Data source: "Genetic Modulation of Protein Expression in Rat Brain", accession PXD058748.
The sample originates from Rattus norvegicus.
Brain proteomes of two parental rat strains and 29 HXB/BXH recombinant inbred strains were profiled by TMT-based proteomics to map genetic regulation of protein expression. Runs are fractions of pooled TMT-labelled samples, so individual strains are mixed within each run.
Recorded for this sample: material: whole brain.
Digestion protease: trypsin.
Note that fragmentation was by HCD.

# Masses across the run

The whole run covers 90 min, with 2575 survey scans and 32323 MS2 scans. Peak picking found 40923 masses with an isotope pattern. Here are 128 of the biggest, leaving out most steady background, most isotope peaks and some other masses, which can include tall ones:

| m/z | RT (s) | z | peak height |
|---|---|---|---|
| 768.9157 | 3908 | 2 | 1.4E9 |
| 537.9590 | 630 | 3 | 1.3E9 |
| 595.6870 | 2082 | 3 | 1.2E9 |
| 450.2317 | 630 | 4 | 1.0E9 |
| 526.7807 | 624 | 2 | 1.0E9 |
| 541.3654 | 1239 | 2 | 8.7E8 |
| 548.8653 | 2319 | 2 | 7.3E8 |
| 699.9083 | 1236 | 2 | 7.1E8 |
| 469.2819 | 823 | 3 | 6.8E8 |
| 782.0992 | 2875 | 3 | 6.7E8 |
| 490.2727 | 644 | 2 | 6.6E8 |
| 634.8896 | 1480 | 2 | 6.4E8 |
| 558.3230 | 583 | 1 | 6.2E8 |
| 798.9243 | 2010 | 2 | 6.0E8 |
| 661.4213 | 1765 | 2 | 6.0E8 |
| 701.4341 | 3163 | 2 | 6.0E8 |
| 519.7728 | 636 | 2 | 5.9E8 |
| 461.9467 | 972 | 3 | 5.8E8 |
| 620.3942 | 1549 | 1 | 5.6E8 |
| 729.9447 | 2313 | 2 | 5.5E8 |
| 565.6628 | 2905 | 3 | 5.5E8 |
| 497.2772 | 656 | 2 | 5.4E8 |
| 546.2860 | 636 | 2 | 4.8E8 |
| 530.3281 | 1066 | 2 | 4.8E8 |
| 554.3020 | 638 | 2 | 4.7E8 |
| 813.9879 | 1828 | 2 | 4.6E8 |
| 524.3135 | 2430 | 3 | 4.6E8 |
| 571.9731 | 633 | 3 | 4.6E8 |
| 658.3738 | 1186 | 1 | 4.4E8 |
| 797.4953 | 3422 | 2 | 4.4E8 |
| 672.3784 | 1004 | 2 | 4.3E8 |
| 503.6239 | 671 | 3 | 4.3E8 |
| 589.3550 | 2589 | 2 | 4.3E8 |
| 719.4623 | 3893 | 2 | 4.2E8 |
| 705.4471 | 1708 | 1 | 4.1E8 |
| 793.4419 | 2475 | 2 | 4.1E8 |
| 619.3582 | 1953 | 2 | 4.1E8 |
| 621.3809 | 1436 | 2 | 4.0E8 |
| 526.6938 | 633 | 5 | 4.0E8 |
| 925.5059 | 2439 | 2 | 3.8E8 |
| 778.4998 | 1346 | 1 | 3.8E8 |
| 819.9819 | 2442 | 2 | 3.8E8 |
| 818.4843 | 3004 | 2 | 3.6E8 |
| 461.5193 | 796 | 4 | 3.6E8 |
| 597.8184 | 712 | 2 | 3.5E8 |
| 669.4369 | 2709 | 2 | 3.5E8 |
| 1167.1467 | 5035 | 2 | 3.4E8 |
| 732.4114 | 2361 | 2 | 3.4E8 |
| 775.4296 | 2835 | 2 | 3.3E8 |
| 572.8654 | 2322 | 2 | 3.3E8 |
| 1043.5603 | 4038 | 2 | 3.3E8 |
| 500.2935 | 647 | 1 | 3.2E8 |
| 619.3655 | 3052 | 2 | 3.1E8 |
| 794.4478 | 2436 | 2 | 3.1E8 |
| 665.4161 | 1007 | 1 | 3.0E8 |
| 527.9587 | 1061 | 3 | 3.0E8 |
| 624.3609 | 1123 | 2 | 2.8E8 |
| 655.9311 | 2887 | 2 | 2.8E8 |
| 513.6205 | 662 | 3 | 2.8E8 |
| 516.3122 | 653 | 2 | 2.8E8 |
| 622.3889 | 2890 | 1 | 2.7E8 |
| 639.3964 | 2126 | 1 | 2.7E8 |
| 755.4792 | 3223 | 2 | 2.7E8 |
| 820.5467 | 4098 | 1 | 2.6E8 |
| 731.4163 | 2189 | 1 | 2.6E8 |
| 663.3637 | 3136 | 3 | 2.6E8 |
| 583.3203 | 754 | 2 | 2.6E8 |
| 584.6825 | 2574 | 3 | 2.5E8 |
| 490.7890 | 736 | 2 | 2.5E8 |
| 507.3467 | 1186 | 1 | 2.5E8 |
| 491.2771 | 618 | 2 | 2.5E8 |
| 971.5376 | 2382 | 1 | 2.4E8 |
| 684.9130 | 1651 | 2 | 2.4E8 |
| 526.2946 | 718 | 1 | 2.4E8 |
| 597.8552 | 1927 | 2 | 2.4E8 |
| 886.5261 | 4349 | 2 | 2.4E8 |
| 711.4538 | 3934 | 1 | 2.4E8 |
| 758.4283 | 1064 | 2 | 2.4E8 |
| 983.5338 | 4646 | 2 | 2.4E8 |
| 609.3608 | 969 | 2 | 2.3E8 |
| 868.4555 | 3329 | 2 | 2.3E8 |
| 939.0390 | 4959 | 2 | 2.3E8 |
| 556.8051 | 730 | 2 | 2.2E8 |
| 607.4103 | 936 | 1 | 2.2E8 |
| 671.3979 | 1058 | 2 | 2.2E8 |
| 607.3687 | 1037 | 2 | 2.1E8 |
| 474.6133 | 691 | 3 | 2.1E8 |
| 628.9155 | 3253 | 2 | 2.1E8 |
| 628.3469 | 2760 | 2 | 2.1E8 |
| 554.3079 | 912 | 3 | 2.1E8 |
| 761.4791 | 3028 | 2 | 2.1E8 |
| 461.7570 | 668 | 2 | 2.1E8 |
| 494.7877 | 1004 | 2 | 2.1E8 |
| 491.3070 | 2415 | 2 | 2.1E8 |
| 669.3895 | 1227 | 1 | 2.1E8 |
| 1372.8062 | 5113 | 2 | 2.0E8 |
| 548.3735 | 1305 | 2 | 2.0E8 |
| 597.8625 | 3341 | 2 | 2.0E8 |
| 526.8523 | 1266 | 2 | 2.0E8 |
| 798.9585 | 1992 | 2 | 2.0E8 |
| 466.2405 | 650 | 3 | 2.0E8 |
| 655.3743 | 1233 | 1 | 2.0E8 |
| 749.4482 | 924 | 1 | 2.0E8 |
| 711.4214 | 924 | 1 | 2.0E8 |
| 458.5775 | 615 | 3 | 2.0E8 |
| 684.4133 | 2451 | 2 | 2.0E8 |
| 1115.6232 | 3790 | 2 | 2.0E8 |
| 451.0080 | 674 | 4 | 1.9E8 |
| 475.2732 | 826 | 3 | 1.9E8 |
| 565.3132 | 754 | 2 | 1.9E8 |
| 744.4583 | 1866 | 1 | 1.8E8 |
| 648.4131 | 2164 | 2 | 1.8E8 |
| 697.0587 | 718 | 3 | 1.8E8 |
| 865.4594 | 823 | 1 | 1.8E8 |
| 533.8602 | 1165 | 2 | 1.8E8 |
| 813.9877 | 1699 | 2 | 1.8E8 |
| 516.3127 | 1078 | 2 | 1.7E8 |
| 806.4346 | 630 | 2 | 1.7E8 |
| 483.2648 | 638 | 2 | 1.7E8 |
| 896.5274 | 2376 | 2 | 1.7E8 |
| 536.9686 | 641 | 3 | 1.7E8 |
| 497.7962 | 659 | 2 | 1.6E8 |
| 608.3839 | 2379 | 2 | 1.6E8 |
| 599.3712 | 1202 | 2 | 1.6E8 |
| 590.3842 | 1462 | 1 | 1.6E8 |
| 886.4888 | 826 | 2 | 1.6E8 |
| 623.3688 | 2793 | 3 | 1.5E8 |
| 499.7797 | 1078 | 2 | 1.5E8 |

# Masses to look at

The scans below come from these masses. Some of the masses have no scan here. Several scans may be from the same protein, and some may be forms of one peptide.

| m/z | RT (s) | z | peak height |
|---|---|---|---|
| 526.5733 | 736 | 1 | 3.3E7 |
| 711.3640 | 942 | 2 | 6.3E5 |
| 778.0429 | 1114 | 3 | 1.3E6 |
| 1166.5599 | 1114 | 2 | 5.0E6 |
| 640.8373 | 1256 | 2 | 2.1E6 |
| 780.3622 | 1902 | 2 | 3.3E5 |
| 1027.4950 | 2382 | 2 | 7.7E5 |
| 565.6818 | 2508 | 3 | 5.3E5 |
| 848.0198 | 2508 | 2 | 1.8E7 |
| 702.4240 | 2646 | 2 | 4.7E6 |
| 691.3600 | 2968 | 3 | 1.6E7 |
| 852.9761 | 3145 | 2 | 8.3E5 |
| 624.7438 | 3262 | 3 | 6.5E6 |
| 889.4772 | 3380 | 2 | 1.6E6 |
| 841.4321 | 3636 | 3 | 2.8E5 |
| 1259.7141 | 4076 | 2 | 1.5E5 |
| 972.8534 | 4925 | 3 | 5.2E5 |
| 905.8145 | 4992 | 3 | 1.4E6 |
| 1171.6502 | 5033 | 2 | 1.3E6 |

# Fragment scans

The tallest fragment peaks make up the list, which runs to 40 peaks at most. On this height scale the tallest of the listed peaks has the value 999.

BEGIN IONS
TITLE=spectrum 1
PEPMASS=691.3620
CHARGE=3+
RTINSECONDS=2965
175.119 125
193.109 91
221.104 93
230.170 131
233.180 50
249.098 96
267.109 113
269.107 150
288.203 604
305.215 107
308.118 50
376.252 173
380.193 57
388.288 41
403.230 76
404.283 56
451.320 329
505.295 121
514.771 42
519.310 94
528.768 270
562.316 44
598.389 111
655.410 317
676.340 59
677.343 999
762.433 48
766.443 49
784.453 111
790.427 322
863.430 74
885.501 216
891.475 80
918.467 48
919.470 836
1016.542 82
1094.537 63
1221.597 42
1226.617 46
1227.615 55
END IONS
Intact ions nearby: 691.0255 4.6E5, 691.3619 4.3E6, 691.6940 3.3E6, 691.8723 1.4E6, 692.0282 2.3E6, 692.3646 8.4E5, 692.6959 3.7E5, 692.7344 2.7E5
What it could be:
  [+304.2071]-AEGDIEHMTEGFK[+304.2071] | confident
Peak identities: 249.098 [internal EH-H2O]; 267.109 [internal EH]; 269.107 [internal HM]; 305.215 [intact tag]; 376.252 [b1+]; 380.193 [internal IEH]; 451.320 [y1+]; 505.295 [b2+]; 528.768 [b7++]; 562.316 [b3+]; 598.389 [y2+]; 655.410 [y3+]; 677.343 [b4+]; 762.433 [a5+]; 766.443 [y4-H2O+]; 784.453 [y4+]; 790.427 [b5+]; 885.501 [y5+]; 891.475 [a6+]; 919.470 [b6+]; 1016.542 [y6+]

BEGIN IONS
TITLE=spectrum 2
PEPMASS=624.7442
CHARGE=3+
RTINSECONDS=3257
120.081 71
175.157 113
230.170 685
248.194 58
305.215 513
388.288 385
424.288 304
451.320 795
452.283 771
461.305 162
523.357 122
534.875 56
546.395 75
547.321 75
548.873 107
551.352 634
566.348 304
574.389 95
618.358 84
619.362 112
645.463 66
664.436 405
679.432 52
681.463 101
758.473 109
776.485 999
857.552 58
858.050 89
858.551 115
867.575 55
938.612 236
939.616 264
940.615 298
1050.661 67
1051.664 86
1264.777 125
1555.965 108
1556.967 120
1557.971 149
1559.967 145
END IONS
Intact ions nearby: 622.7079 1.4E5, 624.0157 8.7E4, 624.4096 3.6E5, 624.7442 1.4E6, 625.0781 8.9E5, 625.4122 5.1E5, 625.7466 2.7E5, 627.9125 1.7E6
What it could be:
  [+304.2071]-FVIK[+304.2071]PIDK[+304.2071] | confident
Peak identities: 120.081 [Imm-F]; 305.215 [intact tag]; 424.288 [a1+]; 451.320 [y1+]; 452.283 [b1+]; 523.357 [a2+]; 546.395 [internal IK[+304.2071]]; 548.873 [b4++]; 551.352 [b2+]; 566.348 [y2+]; 645.463 [internal VIK[+304.2071]]; 664.436 [b3+]; 679.432 [y3+]; 758.473 [y4-H2O+]; 776.485 [y4+]

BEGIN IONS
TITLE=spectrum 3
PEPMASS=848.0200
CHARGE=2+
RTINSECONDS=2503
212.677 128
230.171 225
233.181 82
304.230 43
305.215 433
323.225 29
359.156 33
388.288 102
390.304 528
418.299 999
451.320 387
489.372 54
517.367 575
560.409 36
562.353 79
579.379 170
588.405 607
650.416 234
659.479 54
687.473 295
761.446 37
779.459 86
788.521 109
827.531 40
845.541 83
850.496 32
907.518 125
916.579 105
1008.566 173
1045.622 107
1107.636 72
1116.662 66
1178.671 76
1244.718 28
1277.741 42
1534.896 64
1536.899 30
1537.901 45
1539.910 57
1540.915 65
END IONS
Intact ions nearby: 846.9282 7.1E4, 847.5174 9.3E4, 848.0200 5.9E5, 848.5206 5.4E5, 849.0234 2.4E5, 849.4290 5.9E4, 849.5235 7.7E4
What it could be:
  [+304.2071]-IVAVTGAEAQK[+304.2071] | confident
Peak identities: 305.215 [intact tag]; 359.156 [internal TGAE]; 390.304 [a1+]; 418.299 [b1+]; 451.320 [y1+]; 489.372 [a2+]; 517.367 [b2+]; 560.409 [a3+]; 562.353 [y2-NH3+]; 579.379 [y2+]; 588.405 [b3+]; 650.416 [y3+]; 659.479 [a4+]; 687.473 [b4+]; 761.446 [y4-H2O+]; 779.459 [y4+]; 788.521 [b5+]; 827.531 [b6-H2O+]; 845.541 [b6+]; 850.496 [y5+]; 907.518 [y6+]; 916.579 [b7+]; 1008.566 [y7+]; 1045.622 [b8+]; 1107.636 [y8+]; 1116.662 [b9+]; 1178.671 [y9+]; 1244.718 [b10+]; 1277.741 [y10+]

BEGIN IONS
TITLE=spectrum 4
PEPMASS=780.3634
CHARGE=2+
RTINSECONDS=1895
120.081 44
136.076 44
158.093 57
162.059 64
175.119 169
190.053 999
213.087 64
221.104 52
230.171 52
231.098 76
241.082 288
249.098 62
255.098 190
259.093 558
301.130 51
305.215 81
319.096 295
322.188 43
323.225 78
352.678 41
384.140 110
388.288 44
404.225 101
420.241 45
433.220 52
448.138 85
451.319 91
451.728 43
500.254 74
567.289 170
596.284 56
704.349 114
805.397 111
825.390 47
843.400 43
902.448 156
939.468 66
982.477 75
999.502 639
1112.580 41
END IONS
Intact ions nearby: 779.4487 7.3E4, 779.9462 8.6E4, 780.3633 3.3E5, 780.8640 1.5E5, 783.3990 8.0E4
What it could be:
  [+42.0106]-M[+15.9949]EEIPPTHYAASR | confident
Peak identities: 136.076 [Imm-Y]; 158.093 [y1-NH3+]; 162.059 [a1+]; 175.119 [y1+]; 190.053 [b1+]; 231.098 [internal EE-CO]; 241.082 [internal EE-H2O]; 255.098 [b2-CH4SO+]; 259.093 [internal EE]; 301.130 [internal HY]; 319.096 [b2+]; 352.678 [y6++]; 384.140 [b3-CH4SO+]; 404.225 [y4+]; 433.220 [internal PPTH]; 448.138 [b3+]; 451.728 [y8++]; 500.254 [y9++]; 567.289 [y5+]; 596.284 [internal PPTHY]; 704.349 [y6+]; 805.397 [y7+]; 902.448 [y8+]; 982.477 [y9-NH3+]; 999.502 [y9+]; 1112.580 [y10+]

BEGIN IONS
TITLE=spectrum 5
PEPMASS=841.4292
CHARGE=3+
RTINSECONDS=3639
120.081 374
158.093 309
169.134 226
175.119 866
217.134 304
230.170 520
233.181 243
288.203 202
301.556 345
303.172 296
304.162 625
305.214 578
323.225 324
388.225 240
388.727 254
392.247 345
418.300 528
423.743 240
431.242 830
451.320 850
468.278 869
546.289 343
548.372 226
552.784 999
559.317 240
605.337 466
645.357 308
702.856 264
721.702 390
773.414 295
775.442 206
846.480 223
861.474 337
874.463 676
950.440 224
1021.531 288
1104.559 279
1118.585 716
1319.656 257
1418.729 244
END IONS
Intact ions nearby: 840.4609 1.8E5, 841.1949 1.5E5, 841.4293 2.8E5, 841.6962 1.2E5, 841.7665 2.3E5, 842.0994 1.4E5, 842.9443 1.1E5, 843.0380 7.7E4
What it could be:
  [+304.2071]-RDLGDQDVSNPFTQVLEER | confident
Peak identities: 120.081 [Imm-F]; 158.093 [y1-NH3+]; 175.119 [y1+]; 304.162 [y2+]; 305.214 [intact tag]; 431.242 [b5++]; 546.289 [y4+]; 552.784 [b7++]; 559.317 [b2-NH3+]; 645.357 [y5+]; 702.856 [b10++]; 773.414 [y6+]; 861.474 [b5+]; 874.463 [y7+]; 1021.531 [y8+]; 1104.559 [b7+]; 1118.585 [y9+]; 1319.656 [y11+]; 1418.729 [y12+]

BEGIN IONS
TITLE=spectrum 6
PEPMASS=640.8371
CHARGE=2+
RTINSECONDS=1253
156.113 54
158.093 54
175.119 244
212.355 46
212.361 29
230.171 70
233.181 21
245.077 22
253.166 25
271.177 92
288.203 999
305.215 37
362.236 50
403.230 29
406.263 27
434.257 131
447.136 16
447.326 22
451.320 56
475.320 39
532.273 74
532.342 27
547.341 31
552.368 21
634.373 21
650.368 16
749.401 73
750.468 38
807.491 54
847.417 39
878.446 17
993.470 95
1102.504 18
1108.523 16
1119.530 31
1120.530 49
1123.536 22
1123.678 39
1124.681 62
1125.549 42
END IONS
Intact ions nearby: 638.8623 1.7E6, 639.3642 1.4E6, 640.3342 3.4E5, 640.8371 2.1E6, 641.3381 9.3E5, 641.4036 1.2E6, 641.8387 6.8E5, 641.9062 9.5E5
What it could be:
  [+304.2071]-ELSDEDIR | confident
Peak identities: 158.093 [y1-NH3+]; 175.119 [y1+]; 245.077 [internal DE]; 271.177 [y2-NH3+]; 288.203 [y2+]; 305.215 [intact tag]; 403.230 [y3+]; 406.263 [a1+]; 434.257 [b1+]; 447.136 [internal SDED]; 532.273 [y4+]; 547.341 [b2+]; 634.373 [b3+]; 749.401 [b4+]; 847.417 [y7+]; 878.446 [b5+]; 993.470 [b6+]

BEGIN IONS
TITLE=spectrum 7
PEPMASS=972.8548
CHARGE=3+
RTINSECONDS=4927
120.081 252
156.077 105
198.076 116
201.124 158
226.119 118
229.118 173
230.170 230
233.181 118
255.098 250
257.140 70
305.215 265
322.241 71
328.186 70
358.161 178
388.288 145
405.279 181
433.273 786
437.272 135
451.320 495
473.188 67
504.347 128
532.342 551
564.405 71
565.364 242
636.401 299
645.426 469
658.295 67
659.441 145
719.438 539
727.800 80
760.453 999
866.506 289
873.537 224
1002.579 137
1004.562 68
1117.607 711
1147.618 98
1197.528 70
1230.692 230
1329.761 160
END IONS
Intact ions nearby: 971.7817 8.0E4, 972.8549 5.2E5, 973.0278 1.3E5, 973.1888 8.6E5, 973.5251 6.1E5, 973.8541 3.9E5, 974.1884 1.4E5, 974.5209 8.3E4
What it could be:
  [+304.2071]-QVLDLEDLVFTQGSHFM[+15.9949]ANK[+304.2071] | confident
Peak identities: 120.081 [Imm-F]; 201.124 [internal LD-CO]; 229.118 [internal LD]; 305.215 [intact tag]; 328.186 [internal VLD]; 358.161 [internal DLE]; 405.279 [a1+]; 433.273 [b1+]; 451.320 [y1+]; 473.188 [internal DLED]; 504.347 [a2+]; 532.342 [b2+]; 565.364 [y2+]; 636.401 [y3+]; 645.426 [b3+]; 719.438 [y4-CH4SO+]; 760.453 [b4+]; 866.506 [y5-CH4SO+]; 873.537 [b5+]; 1002.579 [b6+]; 1117.607 [b7+]; 1147.618 [y8-CH4SO+]; 1230.692 [b8+]; 1329.761 [b9+]

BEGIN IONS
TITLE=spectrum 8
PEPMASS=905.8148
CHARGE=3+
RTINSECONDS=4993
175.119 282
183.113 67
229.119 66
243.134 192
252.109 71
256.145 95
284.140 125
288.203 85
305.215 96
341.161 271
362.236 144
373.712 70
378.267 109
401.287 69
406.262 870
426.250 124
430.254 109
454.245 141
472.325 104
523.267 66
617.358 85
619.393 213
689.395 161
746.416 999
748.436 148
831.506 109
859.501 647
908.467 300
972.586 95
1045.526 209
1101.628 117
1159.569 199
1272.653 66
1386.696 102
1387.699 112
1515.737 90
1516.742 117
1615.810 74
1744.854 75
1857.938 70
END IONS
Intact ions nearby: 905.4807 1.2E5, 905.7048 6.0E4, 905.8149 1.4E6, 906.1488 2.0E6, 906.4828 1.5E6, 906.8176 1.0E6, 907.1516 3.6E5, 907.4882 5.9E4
What it could be:
  [+304.2071]-TPWGIIEVENLNHC[+57.0215]EFALLR | confident
Peak identities: 175.119 [y1+]; 229.119 [internal EV]; 243.134 [internal IE]; 252.109 [internal NH]; 256.145 [internal PW-CO]; 284.140 [internal PW]; 288.203 [y2+]; 305.215 [intact tag]; 341.161 [internal PWG]; 378.267 [a1+]; 401.287 [y3+]; 406.262 [b1+]; 454.245 [internal PWGI]; 472.325 [y4+]; 523.267 [y8++]; 619.393 [y5+]; 689.395 [b3+]; 746.416 [b4+]; 748.436 [y6+]; 831.506 [a5+]; 859.501 [b5+]; 908.467 [y7+]; 972.586 [b6+]; 1045.526 [y8+]; 1101.628 [b7+]; 1159.569 [y9+]; 1272.653 [y10+]; 1386.696 [y11+]; 1387.699 [y11+ iso1]; 1515.737 [y12+]; 1516.742 [y12+ iso1]

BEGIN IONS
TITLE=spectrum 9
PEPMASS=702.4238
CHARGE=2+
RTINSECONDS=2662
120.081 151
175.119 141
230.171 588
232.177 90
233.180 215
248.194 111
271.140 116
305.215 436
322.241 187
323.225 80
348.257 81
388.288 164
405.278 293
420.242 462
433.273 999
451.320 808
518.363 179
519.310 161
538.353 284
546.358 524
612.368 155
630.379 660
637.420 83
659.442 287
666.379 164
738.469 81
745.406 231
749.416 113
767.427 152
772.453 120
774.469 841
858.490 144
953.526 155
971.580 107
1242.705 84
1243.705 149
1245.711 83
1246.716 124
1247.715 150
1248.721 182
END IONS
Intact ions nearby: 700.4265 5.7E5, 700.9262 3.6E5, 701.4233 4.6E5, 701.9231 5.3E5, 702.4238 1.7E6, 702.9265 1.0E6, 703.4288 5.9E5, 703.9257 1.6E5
What it could be:
  [+304.2071]-DVFTVSK[+304.2071] | confident
Peak identities: 120.081 [Imm-F]; 305.215 [intact tag]; 420.242 [b1+]; 451.320 [y1+]; 519.310 [b2+]; 538.353 [y2+]; 637.420 [y3+]; 666.379 [b3+]; 738.469 [y4+]; 749.416 [b4-H2O+]; 767.427 [b4+]; 953.526 [b6+]

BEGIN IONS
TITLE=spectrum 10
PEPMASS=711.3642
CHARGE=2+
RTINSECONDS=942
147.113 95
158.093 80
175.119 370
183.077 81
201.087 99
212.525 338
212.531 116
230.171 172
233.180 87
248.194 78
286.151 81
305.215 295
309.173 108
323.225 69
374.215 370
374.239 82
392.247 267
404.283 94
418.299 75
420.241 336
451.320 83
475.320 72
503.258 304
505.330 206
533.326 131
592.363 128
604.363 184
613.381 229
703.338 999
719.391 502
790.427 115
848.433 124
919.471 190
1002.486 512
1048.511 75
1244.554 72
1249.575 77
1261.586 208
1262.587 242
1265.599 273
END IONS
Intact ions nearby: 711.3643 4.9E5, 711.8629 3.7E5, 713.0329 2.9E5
What it could be:
  [+304.2071]-DLADAEEAQR | confident
Peak identities: 158.093 [y1-NH3+]; 175.119 [y1+]; 183.077 [internal AE-H2O]; 201.087 [internal AE]; 286.151 [y2-NH3+]; 305.215 [intact tag]; 374.215 [y3+]; 392.247 [a1+]; 420.241 [b1+]; 503.258 [y4+]; 505.330 [a2+]; 533.326 [b2+]; 604.363 [b3+]; 703.338 [y6+]; 719.391 [b4+]; 790.427 [b5+]; 919.471 [b6+]; 1002.486 [y9+]; 1048.511 [b7+]

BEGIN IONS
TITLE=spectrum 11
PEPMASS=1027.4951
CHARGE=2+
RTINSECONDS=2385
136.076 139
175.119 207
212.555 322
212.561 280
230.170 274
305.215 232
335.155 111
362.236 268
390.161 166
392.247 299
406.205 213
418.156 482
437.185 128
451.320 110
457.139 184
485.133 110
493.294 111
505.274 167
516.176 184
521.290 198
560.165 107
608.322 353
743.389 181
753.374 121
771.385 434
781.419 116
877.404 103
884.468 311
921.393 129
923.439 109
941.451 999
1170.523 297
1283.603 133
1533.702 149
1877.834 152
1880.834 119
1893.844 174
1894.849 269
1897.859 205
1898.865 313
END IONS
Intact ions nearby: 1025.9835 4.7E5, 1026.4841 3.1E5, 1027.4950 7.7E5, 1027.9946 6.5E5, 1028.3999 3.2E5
What it could be:
  [+304.2071]-SESYIGGDC[+57.0215]YIVSGSR | confident
Peak identities: 136.076 [Imm-Y]; 175.119 [y1+]; 305.215 [intact tag]; 392.247 [b1+]; 406.205 [y4+]; 437.185 [internal C[+57.0215]YI]; 493.294 [a2+]; 505.274 [y5+]; 521.290 [b2+]; 608.322 [b3+]; 743.389 [a4+]; 753.374 [b4-H2O+]; 771.385 [b4+]; 781.419 [y7+]; 884.468 [b5+]; 923.439 [y8-H2O+]; 941.451 [y8+]; 1170.523 [y11+]; 1283.603 [y12+]; 1533.702 [y14+]

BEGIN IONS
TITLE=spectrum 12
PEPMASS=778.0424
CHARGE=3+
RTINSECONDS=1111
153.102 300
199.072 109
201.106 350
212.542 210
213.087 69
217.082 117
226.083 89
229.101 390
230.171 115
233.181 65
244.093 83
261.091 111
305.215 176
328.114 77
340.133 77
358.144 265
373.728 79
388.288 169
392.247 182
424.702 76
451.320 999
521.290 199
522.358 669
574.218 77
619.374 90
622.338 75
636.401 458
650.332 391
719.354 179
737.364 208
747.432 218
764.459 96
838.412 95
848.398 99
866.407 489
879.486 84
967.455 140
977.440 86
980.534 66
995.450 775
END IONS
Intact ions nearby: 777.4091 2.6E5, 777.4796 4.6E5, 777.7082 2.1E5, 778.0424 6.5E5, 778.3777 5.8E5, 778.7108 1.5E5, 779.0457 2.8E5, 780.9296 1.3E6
What it could be:
  [+304.2071]-SEESEEPMETDQNAK[+304.2071] | confident
Peak identities: 199.072 [internal ES-H2O]; 201.106 [internal PM-CO]; 217.082 [internal ES]; 229.101 [internal PM]; 244.093 [internal DQ]; 261.091 [internal ME]; 305.215 [intact tag]; 340.133 [internal EPM-H2O]; 358.144 [internal EPM]; 392.247 [b1+]; 451.320 [y1+]; 521.290 [b2+]; 522.358 [y2+]; 574.218 [internal PMETD]; 619.374 [y3-NH3+]; 622.338 [a3+]; 636.401 [y3+]; 650.332 [b3+]; 719.354 [b4-H2O+]; 737.364 [b4+]; 747.432 [y4-NH3+]; 764.459 [y4+]; 838.412 [a5+]; 848.398 [b5-H2O+]; 866.407 [b5+]; 879.486 [y5+]; 967.455 [a6+]; 977.440 [b6-H2O+]; 980.534 [y6+]; 995.450 [b6+]

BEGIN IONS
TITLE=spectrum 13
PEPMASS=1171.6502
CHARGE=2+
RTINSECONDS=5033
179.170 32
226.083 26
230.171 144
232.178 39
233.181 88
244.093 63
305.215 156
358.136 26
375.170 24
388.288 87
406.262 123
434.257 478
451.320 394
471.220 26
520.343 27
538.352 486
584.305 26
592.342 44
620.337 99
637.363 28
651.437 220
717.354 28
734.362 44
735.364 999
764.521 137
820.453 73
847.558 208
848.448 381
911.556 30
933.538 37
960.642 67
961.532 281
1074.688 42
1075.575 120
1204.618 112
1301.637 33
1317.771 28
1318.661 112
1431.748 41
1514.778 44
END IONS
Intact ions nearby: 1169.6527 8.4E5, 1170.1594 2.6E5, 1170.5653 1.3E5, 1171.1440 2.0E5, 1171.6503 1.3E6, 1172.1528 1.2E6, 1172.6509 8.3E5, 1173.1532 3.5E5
What it could be:
  [+304.2071]-EWDLLNENIM[+15.9949]LLSK[+304.2071] | confident
Peak identities: 226.083 [internal NE-H2O]; 244.093 [internal NE]; 305.215 [intact tag]; 358.136 [internal NEN]; 375.170 [internal NIM[+15.9949]]; 406.262 [a1+]; 434.257 [b1+]; 451.320 [y1+]; 471.220 [internal LNEN]; 520.343 [y2-H2O+]; 538.352 [y2+]; 592.342 [a2+]; 620.337 [b2+]; 651.437 [y3+]; 717.354 [b3-H2O+]; 735.364 [b3+]; 764.521 [y4+]; 820.453 [a4+]; 847.558 [y5-CH4SO+]; 848.448 [b4+]; 911.556 [y5+]; 933.538 [a5+]; 960.642 [y6-CH4SO+]; 961.532 [b5+]; 1074.688 [y7-CH4SO+]; 1075.575 [b6+]; 1204.618 [b7+]; 1301.637 [b8-NH3+]; 1317.771 [y9-CH4SO+]; 1318.661 [b8+]; 1431.748 [b9+]; 1514.778 [b10-CH4SO+]

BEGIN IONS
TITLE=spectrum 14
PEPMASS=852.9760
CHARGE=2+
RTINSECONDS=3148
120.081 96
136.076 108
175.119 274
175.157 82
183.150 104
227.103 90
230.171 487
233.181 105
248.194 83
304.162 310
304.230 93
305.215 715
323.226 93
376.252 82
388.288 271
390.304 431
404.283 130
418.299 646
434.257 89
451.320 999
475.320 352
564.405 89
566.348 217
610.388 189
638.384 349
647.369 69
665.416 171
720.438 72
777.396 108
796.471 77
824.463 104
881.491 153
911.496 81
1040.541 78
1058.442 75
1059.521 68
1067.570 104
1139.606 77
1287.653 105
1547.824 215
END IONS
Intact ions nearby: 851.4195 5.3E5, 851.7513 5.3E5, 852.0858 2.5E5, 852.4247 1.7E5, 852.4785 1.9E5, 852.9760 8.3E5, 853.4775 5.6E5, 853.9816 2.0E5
What it could be:
  [+304.2071]-IGYWSEVDK[+304.2071] | confident
Peak identities: 136.076 [Imm-Y]; 305.215 [intact tag]; 390.304 [a1+]; 418.299 [b1+]; 451.320 [y1+]; 475.320 [b2+]; 566.348 [y2+]; 610.388 [a3+]; 638.384 [b3+]; 665.416 [y3+]; 796.471 [a4+]; 824.463 [b4+]; 881.491 [y5+]; 911.496 [b5+]; 1040.541 [b6+]; 1067.570 [y6+]; 1139.606 [b7+]; 1287.653 [y8+]

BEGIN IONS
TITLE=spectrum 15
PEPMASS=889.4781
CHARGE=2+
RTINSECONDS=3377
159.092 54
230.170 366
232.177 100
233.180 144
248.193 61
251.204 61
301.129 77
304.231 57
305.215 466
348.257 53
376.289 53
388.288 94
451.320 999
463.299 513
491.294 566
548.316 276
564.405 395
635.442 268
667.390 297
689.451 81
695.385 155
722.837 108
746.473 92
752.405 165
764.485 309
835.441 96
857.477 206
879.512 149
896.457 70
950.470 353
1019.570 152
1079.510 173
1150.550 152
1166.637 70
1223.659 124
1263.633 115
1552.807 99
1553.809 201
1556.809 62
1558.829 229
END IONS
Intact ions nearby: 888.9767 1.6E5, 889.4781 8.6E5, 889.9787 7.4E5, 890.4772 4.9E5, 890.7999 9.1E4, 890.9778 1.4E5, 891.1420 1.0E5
What it could be:
  [+304.2071]-WGFGM[+15.9949]DEALK[+304.2071] | confident
Peak identities: 159.092 [Imm-W]; 305.215 [intact tag]; 451.320 [y1+]; 463.299 [a1+]; 491.294 [b1+]; 548.316 [b2+]; 564.405 [y2+]; 635.442 [y3+]; 667.390 [a3+]; 695.385 [b3+]; 746.473 [y4-H2O+]; 752.405 [b4+]; 764.485 [y4+]; 835.441 [b5-CH4SO+]; 857.477 [parent-CH4SO++]; 879.512 [y5+]; 950.470 [b6-CH4SO+]; 1019.570 [y7-CH4SO+]; 1079.510 [b7-CH4SO+]; 1150.550 [b8-CH4SO+]; 1166.637 [y8-CH4SO+]; 1223.659 [y9-CH4SO+]; 1263.633 [b9-CH4SO+]

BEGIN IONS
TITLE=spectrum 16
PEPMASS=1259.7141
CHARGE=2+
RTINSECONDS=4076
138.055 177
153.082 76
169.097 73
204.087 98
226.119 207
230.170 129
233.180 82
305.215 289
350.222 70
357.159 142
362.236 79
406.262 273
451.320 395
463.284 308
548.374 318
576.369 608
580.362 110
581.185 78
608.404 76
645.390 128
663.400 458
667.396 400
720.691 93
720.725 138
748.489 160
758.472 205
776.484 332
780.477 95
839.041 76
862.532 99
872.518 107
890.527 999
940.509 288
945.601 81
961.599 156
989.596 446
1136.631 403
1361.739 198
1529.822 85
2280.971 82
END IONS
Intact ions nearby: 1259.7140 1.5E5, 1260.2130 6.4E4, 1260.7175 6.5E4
What it could be:
  [+304.2071]-TGISLNVPAPQPVC[+57.0215]ISEK[+304.2071] | confident
Peak identities: 169.097 [internal PA]; 226.119 [internal PQ]; 305.215 [intact tag]; 357.159 [internal PVC[+57.0215]]; 406.262 [b1+]; 451.320 [y1+]; 463.284 [b2+]; 548.374 [a3+]; 576.369 [b3+]; 580.362 [y2+]; 645.390 [b4-H2O+]; 663.400 [b4+]; 667.396 [y3+]; 748.489 [a5+]; 758.472 [b5-H2O+]; 776.484 [b5+]; 780.477 [y4+]; 862.532 [a6+]; 872.518 [b6-H2O+]; 890.527 [b6+]; 940.509 [y5+]; 961.599 [a7+]; 989.596 [b7+]; 1136.631 [y7+]; 1361.739 [y9+]; 1529.822 [y11+]

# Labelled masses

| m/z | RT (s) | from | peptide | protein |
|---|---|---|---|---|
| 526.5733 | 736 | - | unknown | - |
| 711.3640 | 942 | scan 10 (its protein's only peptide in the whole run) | [+304.2071]-DLADAEEAQR | Crocc2 (rests on one peptide) |
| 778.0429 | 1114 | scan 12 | [+304.2071]-SEESEEPMETDQNAK[+304.2071] | Hspa4 |
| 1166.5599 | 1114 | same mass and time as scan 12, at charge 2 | [+304.2071]-SEESEEPMETDQNAK[+304.2071] | Hspa4 |
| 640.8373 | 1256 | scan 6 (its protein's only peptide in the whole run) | [+304.2071]-ELSDEDIR | Cyp4f1 (or a close relative) (rests on one peptide) |
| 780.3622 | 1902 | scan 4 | [+42.0106]-M[+15.9949]EEIPPTHYAASR | Lxn |
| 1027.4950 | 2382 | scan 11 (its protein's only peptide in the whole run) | [+304.2071]-SESYIGGDC[+57.0215]YIVSGSR | Nbea (rests on one peptide) |
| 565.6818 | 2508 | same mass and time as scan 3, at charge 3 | [+304.2071]-IVAVTGAEAQK[+304.2071] | Aars1 |
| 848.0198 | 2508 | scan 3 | [+304.2071]-IVAVTGAEAQK[+304.2071] | Aars1 |
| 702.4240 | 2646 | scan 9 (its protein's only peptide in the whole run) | [+304.2071]-DVFTVSK[+304.2071] | Unc13b (rests on one peptide) |
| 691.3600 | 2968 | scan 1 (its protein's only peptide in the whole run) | [+304.2071]-AEGDIEHMTEGFK[+304.2071] | Atxn10 (rests on one peptide) |
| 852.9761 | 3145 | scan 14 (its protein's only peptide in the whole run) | [+304.2071]-IGYWSEVDK[+304.2071] | Gria2 (rests on one peptide) |
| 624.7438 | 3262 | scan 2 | [+304.2071]-FVIK[+304.2071]PIDK[+304.2071] | Ezr (or a close relative) |
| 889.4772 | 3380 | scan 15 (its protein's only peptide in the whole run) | [+304.2071]-WGFGM[+15.9949]DEALK[+304.2071] | Rgs7 (rests on one peptide) |
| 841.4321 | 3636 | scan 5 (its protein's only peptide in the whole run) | [+304.2071]-RDLGDQDVSNPFTQVLEER | N4bp3 (rests on one peptide) |
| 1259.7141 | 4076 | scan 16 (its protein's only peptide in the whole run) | [+304.2071]-TGISLNVPAPQPVC[+57.0215]ISEK[+304.2071] | Ralgapa1 (rests on one peptide) |
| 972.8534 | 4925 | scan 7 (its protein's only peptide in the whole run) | [+304.2071]-QVLDLEDLVFTQGSHFM[+15.9949]ANK[+304.2071] | Snrnp200 (rests on one peptide) |
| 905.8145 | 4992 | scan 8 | [+304.2071]-TPWGIIEVENLNHC[+57.0215]EFALLR | Septin3 |
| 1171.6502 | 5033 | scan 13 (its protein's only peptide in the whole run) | [+304.2071]-EWDLLNENIM[+15.9949]LLSK[+304.2071] | Psmd12 (rests on one peptide) |